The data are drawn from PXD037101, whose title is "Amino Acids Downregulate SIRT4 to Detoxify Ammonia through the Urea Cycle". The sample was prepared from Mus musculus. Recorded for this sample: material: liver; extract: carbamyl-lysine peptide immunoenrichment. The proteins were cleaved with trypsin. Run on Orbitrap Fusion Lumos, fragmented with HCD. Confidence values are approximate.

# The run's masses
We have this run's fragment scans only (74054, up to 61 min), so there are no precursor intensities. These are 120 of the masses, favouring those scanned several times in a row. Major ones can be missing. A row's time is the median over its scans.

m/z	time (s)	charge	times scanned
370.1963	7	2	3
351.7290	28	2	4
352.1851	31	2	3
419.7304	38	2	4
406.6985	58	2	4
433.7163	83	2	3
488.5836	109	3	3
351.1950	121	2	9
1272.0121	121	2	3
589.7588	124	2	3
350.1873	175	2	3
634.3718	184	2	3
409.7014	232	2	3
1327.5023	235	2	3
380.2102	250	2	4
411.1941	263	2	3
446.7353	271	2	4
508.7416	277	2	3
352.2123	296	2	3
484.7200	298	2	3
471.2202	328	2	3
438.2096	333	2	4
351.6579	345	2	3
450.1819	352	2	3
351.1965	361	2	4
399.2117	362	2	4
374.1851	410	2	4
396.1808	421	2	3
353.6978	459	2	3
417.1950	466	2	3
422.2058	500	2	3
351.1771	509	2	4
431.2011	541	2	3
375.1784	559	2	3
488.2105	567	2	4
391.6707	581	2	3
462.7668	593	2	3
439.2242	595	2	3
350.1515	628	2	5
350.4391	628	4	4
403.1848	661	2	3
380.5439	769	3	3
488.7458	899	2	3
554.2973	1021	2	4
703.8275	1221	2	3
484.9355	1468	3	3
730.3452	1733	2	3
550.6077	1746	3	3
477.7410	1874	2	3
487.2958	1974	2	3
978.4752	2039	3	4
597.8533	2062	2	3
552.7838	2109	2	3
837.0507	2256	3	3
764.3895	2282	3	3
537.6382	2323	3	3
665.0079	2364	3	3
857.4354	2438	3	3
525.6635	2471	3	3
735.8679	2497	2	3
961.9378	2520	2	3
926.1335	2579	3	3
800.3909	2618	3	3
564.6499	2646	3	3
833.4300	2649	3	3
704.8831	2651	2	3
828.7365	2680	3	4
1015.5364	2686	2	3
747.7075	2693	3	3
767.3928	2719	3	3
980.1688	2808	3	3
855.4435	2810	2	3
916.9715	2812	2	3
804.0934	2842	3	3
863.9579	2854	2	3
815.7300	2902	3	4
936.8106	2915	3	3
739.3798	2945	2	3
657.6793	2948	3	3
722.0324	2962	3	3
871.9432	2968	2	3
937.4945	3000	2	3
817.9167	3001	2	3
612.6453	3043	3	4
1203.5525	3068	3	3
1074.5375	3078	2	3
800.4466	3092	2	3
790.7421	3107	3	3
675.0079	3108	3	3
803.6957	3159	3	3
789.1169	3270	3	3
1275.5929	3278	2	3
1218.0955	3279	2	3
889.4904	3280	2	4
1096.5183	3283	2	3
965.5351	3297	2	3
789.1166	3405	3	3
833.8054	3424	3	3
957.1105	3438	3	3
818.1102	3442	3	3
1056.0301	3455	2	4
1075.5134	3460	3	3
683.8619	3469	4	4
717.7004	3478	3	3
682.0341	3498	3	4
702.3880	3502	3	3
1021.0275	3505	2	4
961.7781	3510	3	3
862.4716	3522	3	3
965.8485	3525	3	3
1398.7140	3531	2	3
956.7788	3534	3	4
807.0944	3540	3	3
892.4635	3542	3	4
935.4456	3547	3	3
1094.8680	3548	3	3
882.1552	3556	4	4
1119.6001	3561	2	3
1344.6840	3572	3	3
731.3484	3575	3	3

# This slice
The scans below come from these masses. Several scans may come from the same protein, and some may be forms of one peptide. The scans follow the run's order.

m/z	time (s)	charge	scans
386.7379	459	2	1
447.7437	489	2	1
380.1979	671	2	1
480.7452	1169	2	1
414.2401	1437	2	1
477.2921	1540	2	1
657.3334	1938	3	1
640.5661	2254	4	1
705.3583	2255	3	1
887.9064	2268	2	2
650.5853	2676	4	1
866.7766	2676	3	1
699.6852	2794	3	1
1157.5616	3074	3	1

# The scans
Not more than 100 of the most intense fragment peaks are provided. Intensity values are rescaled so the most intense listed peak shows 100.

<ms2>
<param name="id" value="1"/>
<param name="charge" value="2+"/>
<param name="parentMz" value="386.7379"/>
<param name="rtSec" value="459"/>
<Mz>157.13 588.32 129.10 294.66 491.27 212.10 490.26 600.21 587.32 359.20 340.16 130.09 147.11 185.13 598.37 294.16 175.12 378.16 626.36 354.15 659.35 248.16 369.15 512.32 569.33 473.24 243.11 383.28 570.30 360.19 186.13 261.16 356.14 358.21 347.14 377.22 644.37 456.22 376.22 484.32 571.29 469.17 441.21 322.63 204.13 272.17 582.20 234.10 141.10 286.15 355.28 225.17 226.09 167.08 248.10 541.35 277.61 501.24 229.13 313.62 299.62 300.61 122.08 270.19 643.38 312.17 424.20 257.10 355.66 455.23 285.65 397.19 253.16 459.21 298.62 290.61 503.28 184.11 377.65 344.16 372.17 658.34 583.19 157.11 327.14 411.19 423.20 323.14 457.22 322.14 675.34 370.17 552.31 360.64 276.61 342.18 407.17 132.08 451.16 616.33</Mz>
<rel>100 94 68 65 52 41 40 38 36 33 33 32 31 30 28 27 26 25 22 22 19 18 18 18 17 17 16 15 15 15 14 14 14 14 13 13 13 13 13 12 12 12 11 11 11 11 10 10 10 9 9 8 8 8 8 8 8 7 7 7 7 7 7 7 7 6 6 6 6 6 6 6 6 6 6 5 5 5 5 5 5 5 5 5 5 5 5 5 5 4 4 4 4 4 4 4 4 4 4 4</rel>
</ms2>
Sequence: RILEGGK 0.90
Peak labels:
- 129.10: y1-H2O
- 130.09: y1-NH3
- 147.11: y1
- 204.13: y2
- 253.16: b2-NH3
- 261.16: y3
- 270.19: b2
- 355.28: a3
- 383.28: b3
- 484.32: a4
- 503.28: y5
- 512.32: b4
- 552.31: b5-NH3
- 569.33: b5
- 598.37: a6
- 626.36: b6

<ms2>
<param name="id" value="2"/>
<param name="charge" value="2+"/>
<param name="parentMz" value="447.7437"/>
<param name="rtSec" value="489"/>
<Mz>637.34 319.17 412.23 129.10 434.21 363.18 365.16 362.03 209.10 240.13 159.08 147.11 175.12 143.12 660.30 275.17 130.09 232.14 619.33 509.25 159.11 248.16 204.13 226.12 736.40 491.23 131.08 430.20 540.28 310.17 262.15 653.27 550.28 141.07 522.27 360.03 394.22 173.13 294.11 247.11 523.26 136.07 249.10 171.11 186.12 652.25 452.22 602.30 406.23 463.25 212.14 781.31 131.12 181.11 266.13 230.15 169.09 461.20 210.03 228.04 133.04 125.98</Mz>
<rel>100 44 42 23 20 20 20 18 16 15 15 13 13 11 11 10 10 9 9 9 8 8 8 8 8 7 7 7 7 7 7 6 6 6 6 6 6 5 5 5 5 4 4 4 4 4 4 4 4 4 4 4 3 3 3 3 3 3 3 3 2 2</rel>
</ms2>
Sequence: ASVPQHAGK 0.99
Peak labels:
- 129.10: y1-H2O
- 130.09: y1-NH3
- 131.08: a2
- 141.07: b2-H2O
- 147.11: y1
- 159.08: b2
- 186.12: y2-H2O
- 204.13: y2
- 209.10: internal HA
- 226.12: internal PQ
- 230.15: a3
- 240.13: b3-H2O
- 275.17: y3
- 319.17: y6^2+
- 363.18: internal PQH
- 394.22: y4-H2O
- 412.23: y4
- 434.21: internal PQHA
- 491.23: internal PQHAG
- 523.26: y5-NH3
- 540.28: y5
- 602.30: b6-H2O
- 637.34: y6
- 736.40: y7

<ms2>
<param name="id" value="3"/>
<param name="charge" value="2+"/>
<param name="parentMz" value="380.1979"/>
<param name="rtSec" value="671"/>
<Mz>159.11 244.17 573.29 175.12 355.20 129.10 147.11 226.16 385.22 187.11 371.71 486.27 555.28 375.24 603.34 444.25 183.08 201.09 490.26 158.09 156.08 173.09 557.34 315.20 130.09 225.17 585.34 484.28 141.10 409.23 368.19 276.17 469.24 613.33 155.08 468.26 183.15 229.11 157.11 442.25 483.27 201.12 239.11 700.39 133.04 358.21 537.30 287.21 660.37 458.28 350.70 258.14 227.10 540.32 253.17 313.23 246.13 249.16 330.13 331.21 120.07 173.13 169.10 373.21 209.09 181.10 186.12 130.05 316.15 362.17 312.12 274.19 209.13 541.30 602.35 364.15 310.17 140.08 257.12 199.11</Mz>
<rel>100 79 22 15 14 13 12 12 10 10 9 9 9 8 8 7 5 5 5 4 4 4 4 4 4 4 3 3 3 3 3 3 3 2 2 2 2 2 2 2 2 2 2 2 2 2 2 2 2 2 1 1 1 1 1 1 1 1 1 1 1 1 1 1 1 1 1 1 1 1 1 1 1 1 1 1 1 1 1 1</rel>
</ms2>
Sequence: SVEAEPK 0.99
Peak labels:
- 129.10: y1-H2O
- 130.09: y1-NH3
- 147.11: y1
- 159.11: a2
- 169.10: b2-H2O
- 173.09: internal EA-CO
- 183.08: internal EA-H2O
- 187.11: b2
- 199.11: internal EP-CO
- 201.09: internal EA
- 209.09: internal EP-H2O
- 226.16: y2-H2O
- 227.10: internal EP
- 244.17: y2
- 316.15: b3
- 355.20: y3-H2O
- 373.21: y3
- 444.25: y4
- 555.28: y5-H2O
- 573.29: y5

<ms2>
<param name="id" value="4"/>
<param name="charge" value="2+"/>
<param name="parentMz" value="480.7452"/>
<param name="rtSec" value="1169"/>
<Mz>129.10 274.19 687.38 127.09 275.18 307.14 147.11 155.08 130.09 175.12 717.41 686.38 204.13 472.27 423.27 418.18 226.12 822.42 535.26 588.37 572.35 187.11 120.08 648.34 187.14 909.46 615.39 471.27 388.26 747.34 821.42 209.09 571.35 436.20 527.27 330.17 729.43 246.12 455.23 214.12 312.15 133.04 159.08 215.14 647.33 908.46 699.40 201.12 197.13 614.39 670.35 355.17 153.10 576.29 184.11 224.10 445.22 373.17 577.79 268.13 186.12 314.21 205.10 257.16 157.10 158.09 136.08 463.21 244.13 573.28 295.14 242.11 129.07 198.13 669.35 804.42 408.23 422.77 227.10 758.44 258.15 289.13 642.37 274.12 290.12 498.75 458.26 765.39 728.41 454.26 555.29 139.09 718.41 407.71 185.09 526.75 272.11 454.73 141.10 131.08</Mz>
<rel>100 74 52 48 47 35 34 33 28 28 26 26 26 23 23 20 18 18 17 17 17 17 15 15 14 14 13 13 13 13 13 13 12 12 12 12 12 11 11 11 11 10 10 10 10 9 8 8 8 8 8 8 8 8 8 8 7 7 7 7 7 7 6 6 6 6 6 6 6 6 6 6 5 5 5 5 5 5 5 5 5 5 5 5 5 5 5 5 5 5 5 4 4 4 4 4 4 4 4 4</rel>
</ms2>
Sequence: AGT[Dehydrated]TLVEC[Carbamidomethyl]K 0.20 / AGTT[Dehydrated]LVEC[Carbamidomethyl]K 0.20
The site of the modification is ambiguous.
Peak labels, assuming the first:
- 129.07: b2
- 129.10: y1-H2O
- 130.09: y1-NH3
- 133.04: immonium C(cam)
- 147.11: y1
- 184.11: a3
- 268.13: y4^2+
- 289.13: y2-H2O
- 290.12: y2-NH3
- 295.14: b4-H2O
- 307.14: y2
- 407.71: y7-H2O^2+
- 408.23: b5-H2O
- 418.18: y3-H2O
- 445.22: y8^2+
- 535.26: y4
- 648.34: y5

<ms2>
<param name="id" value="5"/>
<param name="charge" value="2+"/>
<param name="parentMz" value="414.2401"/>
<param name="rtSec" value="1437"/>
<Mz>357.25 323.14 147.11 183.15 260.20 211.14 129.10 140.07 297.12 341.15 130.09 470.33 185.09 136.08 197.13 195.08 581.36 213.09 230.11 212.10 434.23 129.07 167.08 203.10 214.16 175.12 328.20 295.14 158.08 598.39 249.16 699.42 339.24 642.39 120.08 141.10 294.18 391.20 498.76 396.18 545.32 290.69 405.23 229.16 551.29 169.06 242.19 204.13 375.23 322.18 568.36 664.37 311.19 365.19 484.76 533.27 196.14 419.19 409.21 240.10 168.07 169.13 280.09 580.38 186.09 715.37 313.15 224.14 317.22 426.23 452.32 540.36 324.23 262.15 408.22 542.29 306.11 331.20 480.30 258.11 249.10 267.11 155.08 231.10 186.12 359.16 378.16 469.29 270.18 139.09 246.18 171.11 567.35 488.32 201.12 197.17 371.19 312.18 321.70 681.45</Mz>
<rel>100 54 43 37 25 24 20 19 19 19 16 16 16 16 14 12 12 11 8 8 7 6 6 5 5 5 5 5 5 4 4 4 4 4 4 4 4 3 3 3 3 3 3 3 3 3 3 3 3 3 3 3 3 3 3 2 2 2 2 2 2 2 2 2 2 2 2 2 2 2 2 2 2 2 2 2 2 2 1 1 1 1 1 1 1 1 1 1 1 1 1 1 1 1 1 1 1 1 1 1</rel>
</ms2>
Sequence: QGPGLLSR 0.55 / QGPRIEK 0.30
Another sequence also explains some of the peaks.
Peak labels, assuming the first:
- 169.06: b2-NH3
- 175.12: y1
- 186.09: b2
- 262.15: y2
- 321.70: y6^2+
- 323.14: b4-NH3
- 375.23: y3
- 488.32: y4
- 642.39: y6
- 699.42: y7

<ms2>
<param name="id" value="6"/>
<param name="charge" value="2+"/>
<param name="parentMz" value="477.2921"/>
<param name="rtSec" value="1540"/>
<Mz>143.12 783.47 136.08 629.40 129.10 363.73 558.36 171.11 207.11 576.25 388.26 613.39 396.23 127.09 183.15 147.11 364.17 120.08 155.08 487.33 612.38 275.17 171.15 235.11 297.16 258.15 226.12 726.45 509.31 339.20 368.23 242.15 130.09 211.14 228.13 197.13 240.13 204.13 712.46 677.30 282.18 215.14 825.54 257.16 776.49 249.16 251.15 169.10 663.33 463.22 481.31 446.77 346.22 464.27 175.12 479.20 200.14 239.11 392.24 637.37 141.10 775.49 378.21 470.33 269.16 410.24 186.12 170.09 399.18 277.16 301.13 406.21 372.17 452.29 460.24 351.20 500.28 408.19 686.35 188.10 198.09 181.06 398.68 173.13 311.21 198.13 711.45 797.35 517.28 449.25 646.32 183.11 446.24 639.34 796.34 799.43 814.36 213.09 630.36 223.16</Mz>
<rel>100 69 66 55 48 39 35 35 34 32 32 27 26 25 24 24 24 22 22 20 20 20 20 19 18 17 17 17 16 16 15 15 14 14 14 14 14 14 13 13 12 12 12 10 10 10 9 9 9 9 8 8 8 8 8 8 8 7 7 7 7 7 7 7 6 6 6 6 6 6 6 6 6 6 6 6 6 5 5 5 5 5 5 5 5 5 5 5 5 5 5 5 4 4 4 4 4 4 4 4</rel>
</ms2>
Sequence: AVGPAAVIQK 0.99
Peak labels:
- 129.10: y1-H2O
- 130.09: y1-NH3
- 143.12: a2
- 147.11: y1
- 171.11: b2
- 200.14: a3
- 226.12: internal GPA
- 228.13: b3
- 240.13: internal PAA
- 242.15: internal AAV
- 257.16: y2-H2O
- 258.15: y2-NH3
- 275.17: y2
- 297.16: internal GPAA
- 339.20: internal PAAV
- 363.73: y7^2+
- 368.23: a5
- 388.26: y3
- 392.24: y8^2+
- 396.23: b5
- 449.25: b6-H2O
- 487.33: y4
- 558.36: y5
- 629.40: y6
- 726.45: y7
- 783.47: y8

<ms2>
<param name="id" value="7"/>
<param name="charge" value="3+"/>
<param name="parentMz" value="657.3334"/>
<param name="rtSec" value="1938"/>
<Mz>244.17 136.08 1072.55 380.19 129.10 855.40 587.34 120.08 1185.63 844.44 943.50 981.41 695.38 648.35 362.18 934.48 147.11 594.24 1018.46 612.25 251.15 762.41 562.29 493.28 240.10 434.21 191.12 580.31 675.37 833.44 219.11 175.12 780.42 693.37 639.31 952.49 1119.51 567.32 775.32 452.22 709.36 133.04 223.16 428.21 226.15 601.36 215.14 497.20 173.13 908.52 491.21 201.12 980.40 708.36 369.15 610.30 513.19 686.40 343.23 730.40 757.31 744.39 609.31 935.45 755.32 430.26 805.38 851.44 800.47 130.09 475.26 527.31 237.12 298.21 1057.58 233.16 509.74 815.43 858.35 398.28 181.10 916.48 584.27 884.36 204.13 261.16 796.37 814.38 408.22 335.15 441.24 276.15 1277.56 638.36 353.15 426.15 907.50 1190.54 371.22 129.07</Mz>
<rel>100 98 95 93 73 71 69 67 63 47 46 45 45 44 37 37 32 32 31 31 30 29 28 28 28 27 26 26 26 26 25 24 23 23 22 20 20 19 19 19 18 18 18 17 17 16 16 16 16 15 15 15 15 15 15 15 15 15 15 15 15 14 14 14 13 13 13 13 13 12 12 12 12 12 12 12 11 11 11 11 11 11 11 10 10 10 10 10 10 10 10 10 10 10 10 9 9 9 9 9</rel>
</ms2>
Sequence: ELHLSLSATYC[Carbamidomethyl]GAHSVPK 0.99
Peak labels:
- 129.10: y1-H2O
- 130.09: y1-NH3
- 133.04: immonium C(cam)
- 136.08: immonium Y
- 147.11: y1
- 215.14: a2
- 226.15: y2-H2O
- 244.17: y2
- 343.23: y3
- 353.15: internal GAHS
- 362.18: b3-H2O
- 380.19: b3
- 426.15: internal C[Carbamidomethyl]GAH
- 428.21: y8^2+
- 430.26: y4
- 475.26: b4-H2O
- 493.28: b4
- 509.74: y9^2+
- 562.29: b5-H2O
- 567.32: y5
- 580.31: b5
- 638.36: y6
- 639.31: y12^2+
- 675.37: b6-H2O
- 695.38: y7
- 762.41: b7-H2O
- 780.42: b7
- 805.38: b15-H2O^2+
- 814.38: b15^2+
- 833.44: b8-H2O
- 851.44: b8
- 855.40: y8
- 934.48: b9-H2O
- 952.49: b9
- 1018.46: y9
- 1119.51: y10
- 1190.54: y11

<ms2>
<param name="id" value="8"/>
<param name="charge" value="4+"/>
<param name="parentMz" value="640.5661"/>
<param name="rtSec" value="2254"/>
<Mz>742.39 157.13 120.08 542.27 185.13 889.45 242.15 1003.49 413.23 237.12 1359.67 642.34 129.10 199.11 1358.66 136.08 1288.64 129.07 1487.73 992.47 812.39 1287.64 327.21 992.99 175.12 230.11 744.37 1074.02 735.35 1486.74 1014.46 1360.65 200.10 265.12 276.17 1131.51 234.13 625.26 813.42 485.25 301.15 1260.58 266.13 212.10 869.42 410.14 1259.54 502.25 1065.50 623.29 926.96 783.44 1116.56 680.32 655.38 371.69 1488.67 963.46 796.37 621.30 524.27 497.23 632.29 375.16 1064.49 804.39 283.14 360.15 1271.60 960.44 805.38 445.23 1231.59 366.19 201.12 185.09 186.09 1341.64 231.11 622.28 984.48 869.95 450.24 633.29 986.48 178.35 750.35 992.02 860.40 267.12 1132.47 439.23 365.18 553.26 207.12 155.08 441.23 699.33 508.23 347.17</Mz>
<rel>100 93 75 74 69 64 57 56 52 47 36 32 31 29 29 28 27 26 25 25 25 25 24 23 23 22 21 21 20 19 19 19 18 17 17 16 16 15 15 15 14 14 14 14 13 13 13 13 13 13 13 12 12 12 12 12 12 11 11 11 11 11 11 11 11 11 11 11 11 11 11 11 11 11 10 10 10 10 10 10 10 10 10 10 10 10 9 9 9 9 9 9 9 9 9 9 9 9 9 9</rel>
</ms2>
Sequence: LAGATYMDIHQAGGGINFTVEHTR 0.99
Peak labels:
- 120.08: immonium F
- 129.07: internal AG
- 136.08: immonium Y
- 157.13: a2
- 175.12: y1
- 185.13: b2
- 186.09: internal AGG
- 200.10: internal QA
- 201.12: internal TV
- 207.12: y3^2+
- 212.10: internal GAT-H2O
- 230.11: internal GAT
- 237.12: internal TY-CO
- 242.15: b3
- 265.12: internal TY
- 266.13: internal HQ
- 276.17: y2
- 301.15: internal AGAT
- 371.69: y6^2+
- 413.23: y3
- 445.23: y7^2+
- 450.24: internal IHQA
- 502.25: y8^2+
- 542.27: y4
- 735.35: y14-NH3^2+
- 742.39: y6
- 812.39: y15^2+
- 889.45: y7
- 986.48: y8-NH3
- 1003.49: y8
- 1064.49: y19-H2O^2+
- 1065.50: b21-NH3^2+
- 1074.02: b21^2+
- 1116.56: y9
- 1287.64: y12
- 1288.64: y12 M+1
- 1341.64: y13-NH3
- 1358.66: y13
- 1359.67: y13 M+1
- 1486.74: y14
- 1487.73: y14 M+1

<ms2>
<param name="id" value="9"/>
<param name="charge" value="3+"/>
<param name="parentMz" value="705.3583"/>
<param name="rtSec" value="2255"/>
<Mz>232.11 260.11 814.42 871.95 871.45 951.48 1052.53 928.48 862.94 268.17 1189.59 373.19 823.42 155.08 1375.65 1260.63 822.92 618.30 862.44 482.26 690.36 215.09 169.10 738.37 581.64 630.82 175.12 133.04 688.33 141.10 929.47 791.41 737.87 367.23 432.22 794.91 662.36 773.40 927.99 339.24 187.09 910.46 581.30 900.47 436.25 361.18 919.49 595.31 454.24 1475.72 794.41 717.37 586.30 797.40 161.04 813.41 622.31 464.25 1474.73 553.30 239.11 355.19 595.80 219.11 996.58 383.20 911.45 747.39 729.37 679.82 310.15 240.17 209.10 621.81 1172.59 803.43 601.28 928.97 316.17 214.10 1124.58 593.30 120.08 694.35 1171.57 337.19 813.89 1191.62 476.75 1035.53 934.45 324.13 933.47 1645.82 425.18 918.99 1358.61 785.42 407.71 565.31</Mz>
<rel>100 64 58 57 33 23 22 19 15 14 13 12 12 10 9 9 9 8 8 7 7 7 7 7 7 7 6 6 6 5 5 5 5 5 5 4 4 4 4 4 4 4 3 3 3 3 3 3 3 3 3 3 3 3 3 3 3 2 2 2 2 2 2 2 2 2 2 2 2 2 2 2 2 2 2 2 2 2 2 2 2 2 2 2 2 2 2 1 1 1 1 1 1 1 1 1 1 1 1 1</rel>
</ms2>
Sequence: C[Carbamidomethyl]VLPGLVDAHTHPVWAGER 0.99
Peak labels:
- 133.04: a1
- 155.08: internal PG
- 175.12: y1
- 209.10: internal AH
- 232.11: a2
- 239.11: internal HT
- 260.11: b2
- 268.17: internal LPG
- 310.15: internal AHT
- 324.13: internal DAH
- 355.19: b3-H2O
- 361.18: y3
- 367.23: internal VLPG
- 373.19: b3
- 407.71: y7^2+
- 425.18: internal DAHT
- 432.22: y4
- 454.24: internal PVWA
- 482.26: internal PGLVD
- 553.30: internal PGLVDA
- 581.30: y16^3+
- 581.64: y16^3+ M+1
- 586.30: y10-H2O^2+
- 601.28: y5-NH3
- 618.30: y5
- 621.81: y11-H2O^2+
- 622.31: y11-NH3^2+
- 630.82: y11^2+
- 679.82: y12-NH3^2+
- 688.33: y12^2+
- 717.37: y6
- 737.87: y13^2+
- 738.37: y13^2+ M+1
- 794.41: y14^2+
- 794.91: y14^2+ M+1
- 797.40: y7-NH3
- 814.42: y7
- 822.92: y15^2+
- 823.42: y15^2+ M+1
- 862.44: y16-H2O^2+
- 862.94: y16-NH3^2+
- 871.45: y16^2+
- 871.95: y16^2+ M+1
- 918.99: y17-H2O^2+
- 927.99: y17^2+
- 933.47: y8-H2O
- 934.45: y8-NH3
- 951.48: y8
- 1052.53: y9
- 1171.57: y10-H2O
- 1189.59: y10
- 1260.63: y11
- 1375.65: y12
- 1474.73: y13

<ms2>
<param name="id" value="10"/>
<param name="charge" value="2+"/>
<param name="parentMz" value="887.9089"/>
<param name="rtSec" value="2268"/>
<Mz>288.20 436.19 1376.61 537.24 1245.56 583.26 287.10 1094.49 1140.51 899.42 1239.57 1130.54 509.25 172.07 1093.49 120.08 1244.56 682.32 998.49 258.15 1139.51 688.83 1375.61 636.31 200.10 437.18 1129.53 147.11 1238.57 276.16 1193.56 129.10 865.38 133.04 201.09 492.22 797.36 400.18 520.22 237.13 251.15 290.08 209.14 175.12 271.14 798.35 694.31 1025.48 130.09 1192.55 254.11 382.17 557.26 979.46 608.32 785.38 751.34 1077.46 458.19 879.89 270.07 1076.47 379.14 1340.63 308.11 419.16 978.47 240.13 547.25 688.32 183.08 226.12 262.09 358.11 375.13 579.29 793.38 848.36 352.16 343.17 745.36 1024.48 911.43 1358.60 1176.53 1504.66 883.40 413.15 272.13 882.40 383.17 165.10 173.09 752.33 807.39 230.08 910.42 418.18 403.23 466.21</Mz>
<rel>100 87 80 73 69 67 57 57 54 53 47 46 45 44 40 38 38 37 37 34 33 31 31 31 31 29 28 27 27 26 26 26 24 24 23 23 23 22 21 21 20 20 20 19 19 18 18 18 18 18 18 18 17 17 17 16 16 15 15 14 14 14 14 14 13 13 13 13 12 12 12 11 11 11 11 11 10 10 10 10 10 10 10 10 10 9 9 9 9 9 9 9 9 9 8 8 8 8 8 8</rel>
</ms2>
Sequence: NGDLHVDNIDVFC[Carbamidomethyl]EK 0.99
Peak labels:
- 120.08: immonium F
- 129.10: y1-H2O
- 130.09: y1-NH3
- 133.04: immonium C(cam)
- 147.11: y1
- 172.07: b2
- 258.15: y2-H2O
- 270.07: b3-NH3
- 276.16: y2
- 287.10: b3
- 352.16: internal HVD
- 382.17: b4-H2O
- 400.18: b4
- 418.18: y3-H2O
- 419.16: y3-NH3
- 436.19: y3
- 458.19: internal DNID
- 466.21: internal HVDN
- 509.25: a5
- 520.22: b5-NH3
- 537.24: b5
- 547.25: b10^2+
- 583.26: y4
- 608.32: a6
- 636.31: b6
- 682.32: y5
- 688.32: y11^2+
- 751.34: b7
- 797.36: y6
- 848.36: b8-NH3
- 865.38: b8
- 978.47: b9
- 1024.48: y8
- 1076.47: b10-NH3
- 1093.49: b10
- 1139.51: y9
- 1192.55: b11
- 1193.56: b11 M+1
- 1238.57: y10
- 1358.60: y11-NH3

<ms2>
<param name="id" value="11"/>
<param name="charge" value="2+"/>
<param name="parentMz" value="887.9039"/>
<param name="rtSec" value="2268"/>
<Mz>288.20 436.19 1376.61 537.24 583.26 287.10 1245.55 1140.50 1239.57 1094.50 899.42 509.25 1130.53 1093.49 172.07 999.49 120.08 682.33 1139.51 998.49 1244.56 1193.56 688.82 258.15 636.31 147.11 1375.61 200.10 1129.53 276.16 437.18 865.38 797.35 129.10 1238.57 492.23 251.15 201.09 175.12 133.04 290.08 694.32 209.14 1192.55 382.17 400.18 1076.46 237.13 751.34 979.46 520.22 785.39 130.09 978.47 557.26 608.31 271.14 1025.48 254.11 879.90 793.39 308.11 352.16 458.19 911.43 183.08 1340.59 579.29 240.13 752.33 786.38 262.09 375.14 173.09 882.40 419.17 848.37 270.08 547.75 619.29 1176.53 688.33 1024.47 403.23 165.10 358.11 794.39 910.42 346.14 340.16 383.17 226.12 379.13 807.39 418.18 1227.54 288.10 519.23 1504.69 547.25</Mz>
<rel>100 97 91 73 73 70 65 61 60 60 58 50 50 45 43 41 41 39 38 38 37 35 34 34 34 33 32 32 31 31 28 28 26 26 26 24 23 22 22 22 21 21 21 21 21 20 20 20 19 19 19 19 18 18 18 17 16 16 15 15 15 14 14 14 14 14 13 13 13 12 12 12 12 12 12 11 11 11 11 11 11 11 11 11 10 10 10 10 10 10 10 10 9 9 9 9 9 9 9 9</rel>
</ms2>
The same precursor as scan 10 and at about the same time. The peaks in common include scan 10's y3, y4, y5, y6, y8, y9, y10 and y11^2+.
Sequence: NGDLHVDNIDVFC[Carbamidomethyl]EK 0.99
Peak labels:
- 120.08: immonium F
- 129.10: y1-H2O
- 130.09: y1-NH3
- 133.04: immonium C(cam)
- 147.11: y1
- 172.07: b2
- 258.15: y2-H2O
- 270.08: b3-NH3
- 276.16: y2
- 287.10: b3
- 352.16: internal HVD
- 382.17: b4-H2O
- 400.18: b4
- 418.18: y3-H2O
- 436.19: y3
- 509.25: a5
- 519.23: b5-H2O
- 520.22: b5-NH3
- 537.24: b5
- 547.25: b10^2+
- 583.26: y4
- 608.31: a6
- 619.29: b6-NH3
- 636.31: b6
- 682.33: y5
- 688.33: y11^2+
- 751.34: b7
- 797.35: y6
- 848.37: b8-NH3
- 865.38: b8
- 910.42: y7
- 978.47: b9
- 1024.47: y8
- 1076.46: b10-NH3
- 1093.49: b10
- 1094.50: b10 M+1
- 1139.51: y9
- 1192.55: b11
- 1238.57: y10
- 1375.61: y11

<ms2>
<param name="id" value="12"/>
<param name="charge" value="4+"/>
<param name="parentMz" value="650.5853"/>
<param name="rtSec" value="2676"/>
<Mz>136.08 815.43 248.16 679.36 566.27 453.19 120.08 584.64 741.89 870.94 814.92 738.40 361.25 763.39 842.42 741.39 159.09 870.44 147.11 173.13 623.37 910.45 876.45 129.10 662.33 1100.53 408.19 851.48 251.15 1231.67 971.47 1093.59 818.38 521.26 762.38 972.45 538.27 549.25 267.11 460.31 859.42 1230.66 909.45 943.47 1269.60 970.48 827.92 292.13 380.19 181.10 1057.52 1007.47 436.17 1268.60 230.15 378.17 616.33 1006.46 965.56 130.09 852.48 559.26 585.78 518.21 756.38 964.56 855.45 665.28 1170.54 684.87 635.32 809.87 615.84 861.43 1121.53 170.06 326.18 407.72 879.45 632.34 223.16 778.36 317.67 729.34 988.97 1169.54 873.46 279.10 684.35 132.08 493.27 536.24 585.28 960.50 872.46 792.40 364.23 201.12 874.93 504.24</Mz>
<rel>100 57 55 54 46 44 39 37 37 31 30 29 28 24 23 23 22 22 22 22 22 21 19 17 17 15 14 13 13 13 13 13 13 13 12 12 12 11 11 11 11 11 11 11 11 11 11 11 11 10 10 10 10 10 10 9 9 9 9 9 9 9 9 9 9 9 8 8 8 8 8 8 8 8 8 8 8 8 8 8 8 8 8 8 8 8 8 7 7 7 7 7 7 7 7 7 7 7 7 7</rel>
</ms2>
Sequence: WEHLIYQFGGHHELIDYVITK isolated at M+1 0.98
Peak labels:
- 120.08: immonium F
- 129.10: y1-H2O
- 130.09: y1-NH3
- 136.08: immonium Y
- 147.11: y1
- 159.09: immonium W
- 223.16: internal HL-CO
- 230.15: y2-H2O
- 248.16: y2
- 251.15: internal HL
- 267.11: internal EH
- 279.10: internal DY
- 292.13: internal YQ
- 361.25: y3
- 364.23: internal HLI
- 378.17: internal DYV
- 380.19: internal EHL
- 453.19: b3
- 460.31: y4
- 493.27: internal EHLI
- 538.27: a4
- 566.27: b4
- 615.84: y10^2+
- 623.37: y5
- 679.36: b5
- 738.40: y6
- 741.39: y13^2+
- 741.89: y13^2+ M+1
- 814.92: y14^2+
- 815.43: y14^2+ M+1
- 842.42: b6
- 851.48: y7
- 870.44: y15-NH3^2+
- 870.94: y15-NH3^2+ M+1
- 960.50: y16^2+
- 964.56: y8
- 965.56: y8 M+1
- 970.48: b7
- 971.47: b7 M+1
- 1100.53: b8-NH3
- 1230.66: y10
- 1231.67: y10 M+1

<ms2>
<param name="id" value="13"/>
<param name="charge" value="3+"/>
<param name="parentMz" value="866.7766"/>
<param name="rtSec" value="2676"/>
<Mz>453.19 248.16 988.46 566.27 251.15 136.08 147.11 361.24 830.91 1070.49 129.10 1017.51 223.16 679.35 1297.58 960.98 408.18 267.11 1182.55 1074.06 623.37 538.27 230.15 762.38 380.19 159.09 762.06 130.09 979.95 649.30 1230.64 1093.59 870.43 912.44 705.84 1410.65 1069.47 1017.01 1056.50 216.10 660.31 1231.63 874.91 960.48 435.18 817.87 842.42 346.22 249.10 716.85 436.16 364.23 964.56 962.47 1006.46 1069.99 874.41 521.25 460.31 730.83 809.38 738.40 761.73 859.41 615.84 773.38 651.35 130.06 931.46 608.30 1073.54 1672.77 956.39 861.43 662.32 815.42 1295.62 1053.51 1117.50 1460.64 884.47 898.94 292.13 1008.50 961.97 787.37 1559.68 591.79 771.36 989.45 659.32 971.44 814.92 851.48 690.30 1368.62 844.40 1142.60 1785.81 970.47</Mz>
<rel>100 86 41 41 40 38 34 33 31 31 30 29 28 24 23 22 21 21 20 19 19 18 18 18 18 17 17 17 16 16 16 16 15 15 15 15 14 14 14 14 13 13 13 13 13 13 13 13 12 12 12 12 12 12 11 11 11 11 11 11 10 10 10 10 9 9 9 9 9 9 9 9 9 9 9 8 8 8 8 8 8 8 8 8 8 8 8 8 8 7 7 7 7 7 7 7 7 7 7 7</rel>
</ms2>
Sequence: WEHLIYQFGGHHELIDYVITK 0.99
Peak labels:
- 129.10: y1-H2O
- 130.09: y1-NH3
- 136.08: immonium Y
- 147.11: y1
- 159.09: immonium W
- 223.16: internal HL-CO
- 230.15: y2-H2O
- 248.16: y2
- 249.10: internal EH-H2O
- 251.15: internal HL
- 267.11: internal EH
- 292.13: internal YQ
- 361.24: y3
- 364.23: internal HLI
- 380.19: internal EHL
- 435.18: b3-H2O
- 453.19: b3
- 460.31: y4
- 538.27: a4
- 566.27: b4
- 615.84: y10^2+
- 623.37: y5
- 679.35: b5
- 738.40: y6
- 761.73: y19^3+
- 762.06: y19^3+ M+1
- 809.38: b13-NH3^2+
- 814.92: y14^2+
- 815.42: y14^2+ M+1
- 817.87: b13^2+
- 842.42: b6
- 851.48: y7
- 870.43: y15-NH3^2+
- 874.41: b14^2+
- 874.91: b14^2+ M+1
- 960.48: y16^2+
- 960.98: y16^2+ M+1
- 964.56: y8
- 970.47: b7
- 979.95: b16-NH3^2+
- 988.46: b16^2+
- 1008.50: y17-NH3^2+
- 1017.01: y17^2+
- 1017.51: y17^2+ M+1
- 1069.99: b17^2+
- 1073.54: y18^2+
- 1093.59: y9
- 1230.64: y10
- 1368.62: b11

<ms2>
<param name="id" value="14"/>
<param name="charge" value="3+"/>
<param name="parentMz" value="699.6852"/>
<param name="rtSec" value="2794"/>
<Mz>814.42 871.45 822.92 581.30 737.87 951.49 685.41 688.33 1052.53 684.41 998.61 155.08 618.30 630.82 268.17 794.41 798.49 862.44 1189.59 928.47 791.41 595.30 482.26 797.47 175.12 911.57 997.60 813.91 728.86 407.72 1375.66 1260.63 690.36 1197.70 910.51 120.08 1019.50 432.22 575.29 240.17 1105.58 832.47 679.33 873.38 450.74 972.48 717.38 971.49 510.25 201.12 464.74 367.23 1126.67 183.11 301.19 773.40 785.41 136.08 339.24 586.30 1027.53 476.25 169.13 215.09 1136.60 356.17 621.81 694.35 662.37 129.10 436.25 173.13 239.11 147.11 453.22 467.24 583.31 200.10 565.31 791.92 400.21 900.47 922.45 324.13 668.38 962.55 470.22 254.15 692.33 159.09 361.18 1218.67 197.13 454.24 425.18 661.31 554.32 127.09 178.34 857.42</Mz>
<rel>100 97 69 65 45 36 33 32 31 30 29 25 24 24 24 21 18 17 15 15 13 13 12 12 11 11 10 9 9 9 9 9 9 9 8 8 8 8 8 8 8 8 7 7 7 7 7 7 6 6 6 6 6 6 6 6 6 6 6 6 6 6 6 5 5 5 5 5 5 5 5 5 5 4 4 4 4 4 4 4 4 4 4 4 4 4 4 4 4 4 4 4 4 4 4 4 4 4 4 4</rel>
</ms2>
Against scan 9, this peptide measures about 17.02 Da lighter. The peaks in common include scan 9's y11^2+, y12, y12^2+, y13^2+, y14^2+, y15^2+, y16^2+ and y16^3+. Shifted by that mass: scan 9's b3 to 356.17.
Sequence: C[Pyro-carbamidomethyl]VLPGLVDAHTHPVWAGER 0.70
Peak labels:
- 127.09: internal PG-CO
- 155.08: internal PG
- 159.09: immonium W
- 169.13: internal PV-CO
- 175.12: y1
- 197.13: internal PV
- 215.09: a2
- 239.11: internal HT
- 268.17: internal LPG
- 324.13: internal DAH
- 356.17: b3
- 361.18: y3
- 367.23: internal VLPG
- 407.72: y7^2+
- 425.18: internal DAHT
- 432.22: y4
- 453.22: b4
- 467.24: y8-H2O^2+
- 476.25: y8^2+
- 482.26: internal PGLVD
- 581.30: y16^3+
- 586.30: y10-H2O^2+
- 595.30: y10^2+
- 618.30: y5
- 621.81: y11-H2O^2+
- 630.82: y11^2+
- 679.33: y12-H2O^2+
- 688.33: y12^2+
- 717.38: y6
- 728.86: y13-H2O^2+
- 737.87: y13^2+
- 785.41: y14-H2O^2+
- 794.41: y14^2+
- 813.91: y15-H2O^2+
- 814.42: y7
- 822.92: y15^2+
- 862.44: y16-H2O^2+
- 871.45: y16^2+
- 951.49: y8
- 1052.53: y9
- 1189.59: y10
- 1260.63: y11
- 1375.66: y12

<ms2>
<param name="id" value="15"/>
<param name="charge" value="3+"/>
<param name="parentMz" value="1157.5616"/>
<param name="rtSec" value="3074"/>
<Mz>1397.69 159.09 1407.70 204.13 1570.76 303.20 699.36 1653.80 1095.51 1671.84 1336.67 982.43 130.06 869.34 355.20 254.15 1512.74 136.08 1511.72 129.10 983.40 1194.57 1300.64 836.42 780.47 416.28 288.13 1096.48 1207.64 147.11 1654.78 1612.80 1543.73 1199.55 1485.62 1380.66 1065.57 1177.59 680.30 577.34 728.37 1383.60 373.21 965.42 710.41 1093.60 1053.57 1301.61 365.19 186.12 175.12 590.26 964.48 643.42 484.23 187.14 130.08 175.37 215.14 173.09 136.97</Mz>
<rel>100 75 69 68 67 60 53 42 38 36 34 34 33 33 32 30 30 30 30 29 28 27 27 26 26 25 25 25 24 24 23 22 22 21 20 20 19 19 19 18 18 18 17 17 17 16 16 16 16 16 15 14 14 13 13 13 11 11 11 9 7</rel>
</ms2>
Sequence: GTITLELLDHNEAYTWTN[Deamidated]PTC[Carbamidomethyl]C[Carbamidomethyl]VHNIIVGK 0.70 / GTITLELLDHNEAYTWTNPTC[Carbamidomethyl]C[Carbamidomethyl]VHNIIVGK isolated at M+1 0.15
Deamidation and a 13C precursor both add about 1 Da.
Peak labels, assuming the first:
- 129.10: y1-H2O
- 130.08: y1-NH3
- 136.08: immonium Y
- 147.11: y1
- 159.09: immonium W
- 186.12: y2-H2O
- 187.14: internal TI-CO
- 204.13: y2
- 215.14: internal TI
- 254.15: b3-H2O
- 288.13: internal TW
- 303.20: y3
- 355.20: b4-H2O
- 365.19: internal HNI
- 373.21: b4
- 416.28: y4
- 643.42: y6
- 699.36: y12^2+
- 710.41: b7-H2O
- 780.47: y7
- 836.42: b15^2+
- 1093.60: b10
- 1207.64: b11
- 1300.64: y11
- 1336.67: b12
- 1380.66: y12-NH3
- 1397.69: y12
- 1407.70: b13
- 1512.74: y13
- 1570.76: b14
- 1653.80: b15-H2O
- 1654.78: b15-NH3
- 1671.84: b15

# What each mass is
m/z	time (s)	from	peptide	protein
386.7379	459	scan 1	RILEGGK	Amdhd1
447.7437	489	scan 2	ASVPQHAGK	Nolc1
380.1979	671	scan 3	SVEAEPK	Osbpl1a
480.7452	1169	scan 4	AGT[Dehydrated]TLVEC[Carbamidomethyl]K (only a guess)	Amdhd1, if the peptide is right
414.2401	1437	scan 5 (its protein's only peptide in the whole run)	QGPGLLSR (uncertain)	Snx7, if the peptide is right (rests on one peptide)
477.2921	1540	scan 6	AVGPAAVIQK	Amdhd1
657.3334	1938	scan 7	ELHLSLSATYC[Carbamidomethyl]GAHSVPK	Amdhd1
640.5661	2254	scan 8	LAGATYMDIHQAGGGINFTVEHTR	Amdhd1
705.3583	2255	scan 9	C[Carbamidomethyl]VLPGLVDAHTHPVWAGER	Amdhd1
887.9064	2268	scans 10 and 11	NGDLHVDNIDVFC[Carbamidomethyl]EK	Amdhd1
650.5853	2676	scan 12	WEHLIYQFGGHHELIDYVITK isolated at M+1	Amdhd1
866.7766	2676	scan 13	WEHLIYQFGGHHELIDYVITK	Amdhd1
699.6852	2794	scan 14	C[Pyro-carbamidomethyl]VLPGLVDAHTHPVWAGER (uncertain)	Amdhd1, if the peptide is right
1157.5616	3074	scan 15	GTITLELLDHNEAYTWTN[Deamidated]PTC[Carbamidomethyl]C[Carbamidomethyl]VHNIIVGK (uncertain)	Osbpl1a

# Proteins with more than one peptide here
- Scans 1, 6, 7, 8, 9, 10, 11, 12 and 13: 7 peptides of Probable imidazolonepropionase (Amdhd1, Q9DBA8). These scans cover residues 52-61, 78-96, 104-127, 179-196, 221-235, 245-251 and 399-419 of its 426 residues. Scans 4 and 14 may belong here too.
- Scans 3 and 15: 2 peptides of Oxysterol-binding protein-related protein 1 (Osbpl1a, Q91XL9). These scans cover residues 683-719 of its 950 residues.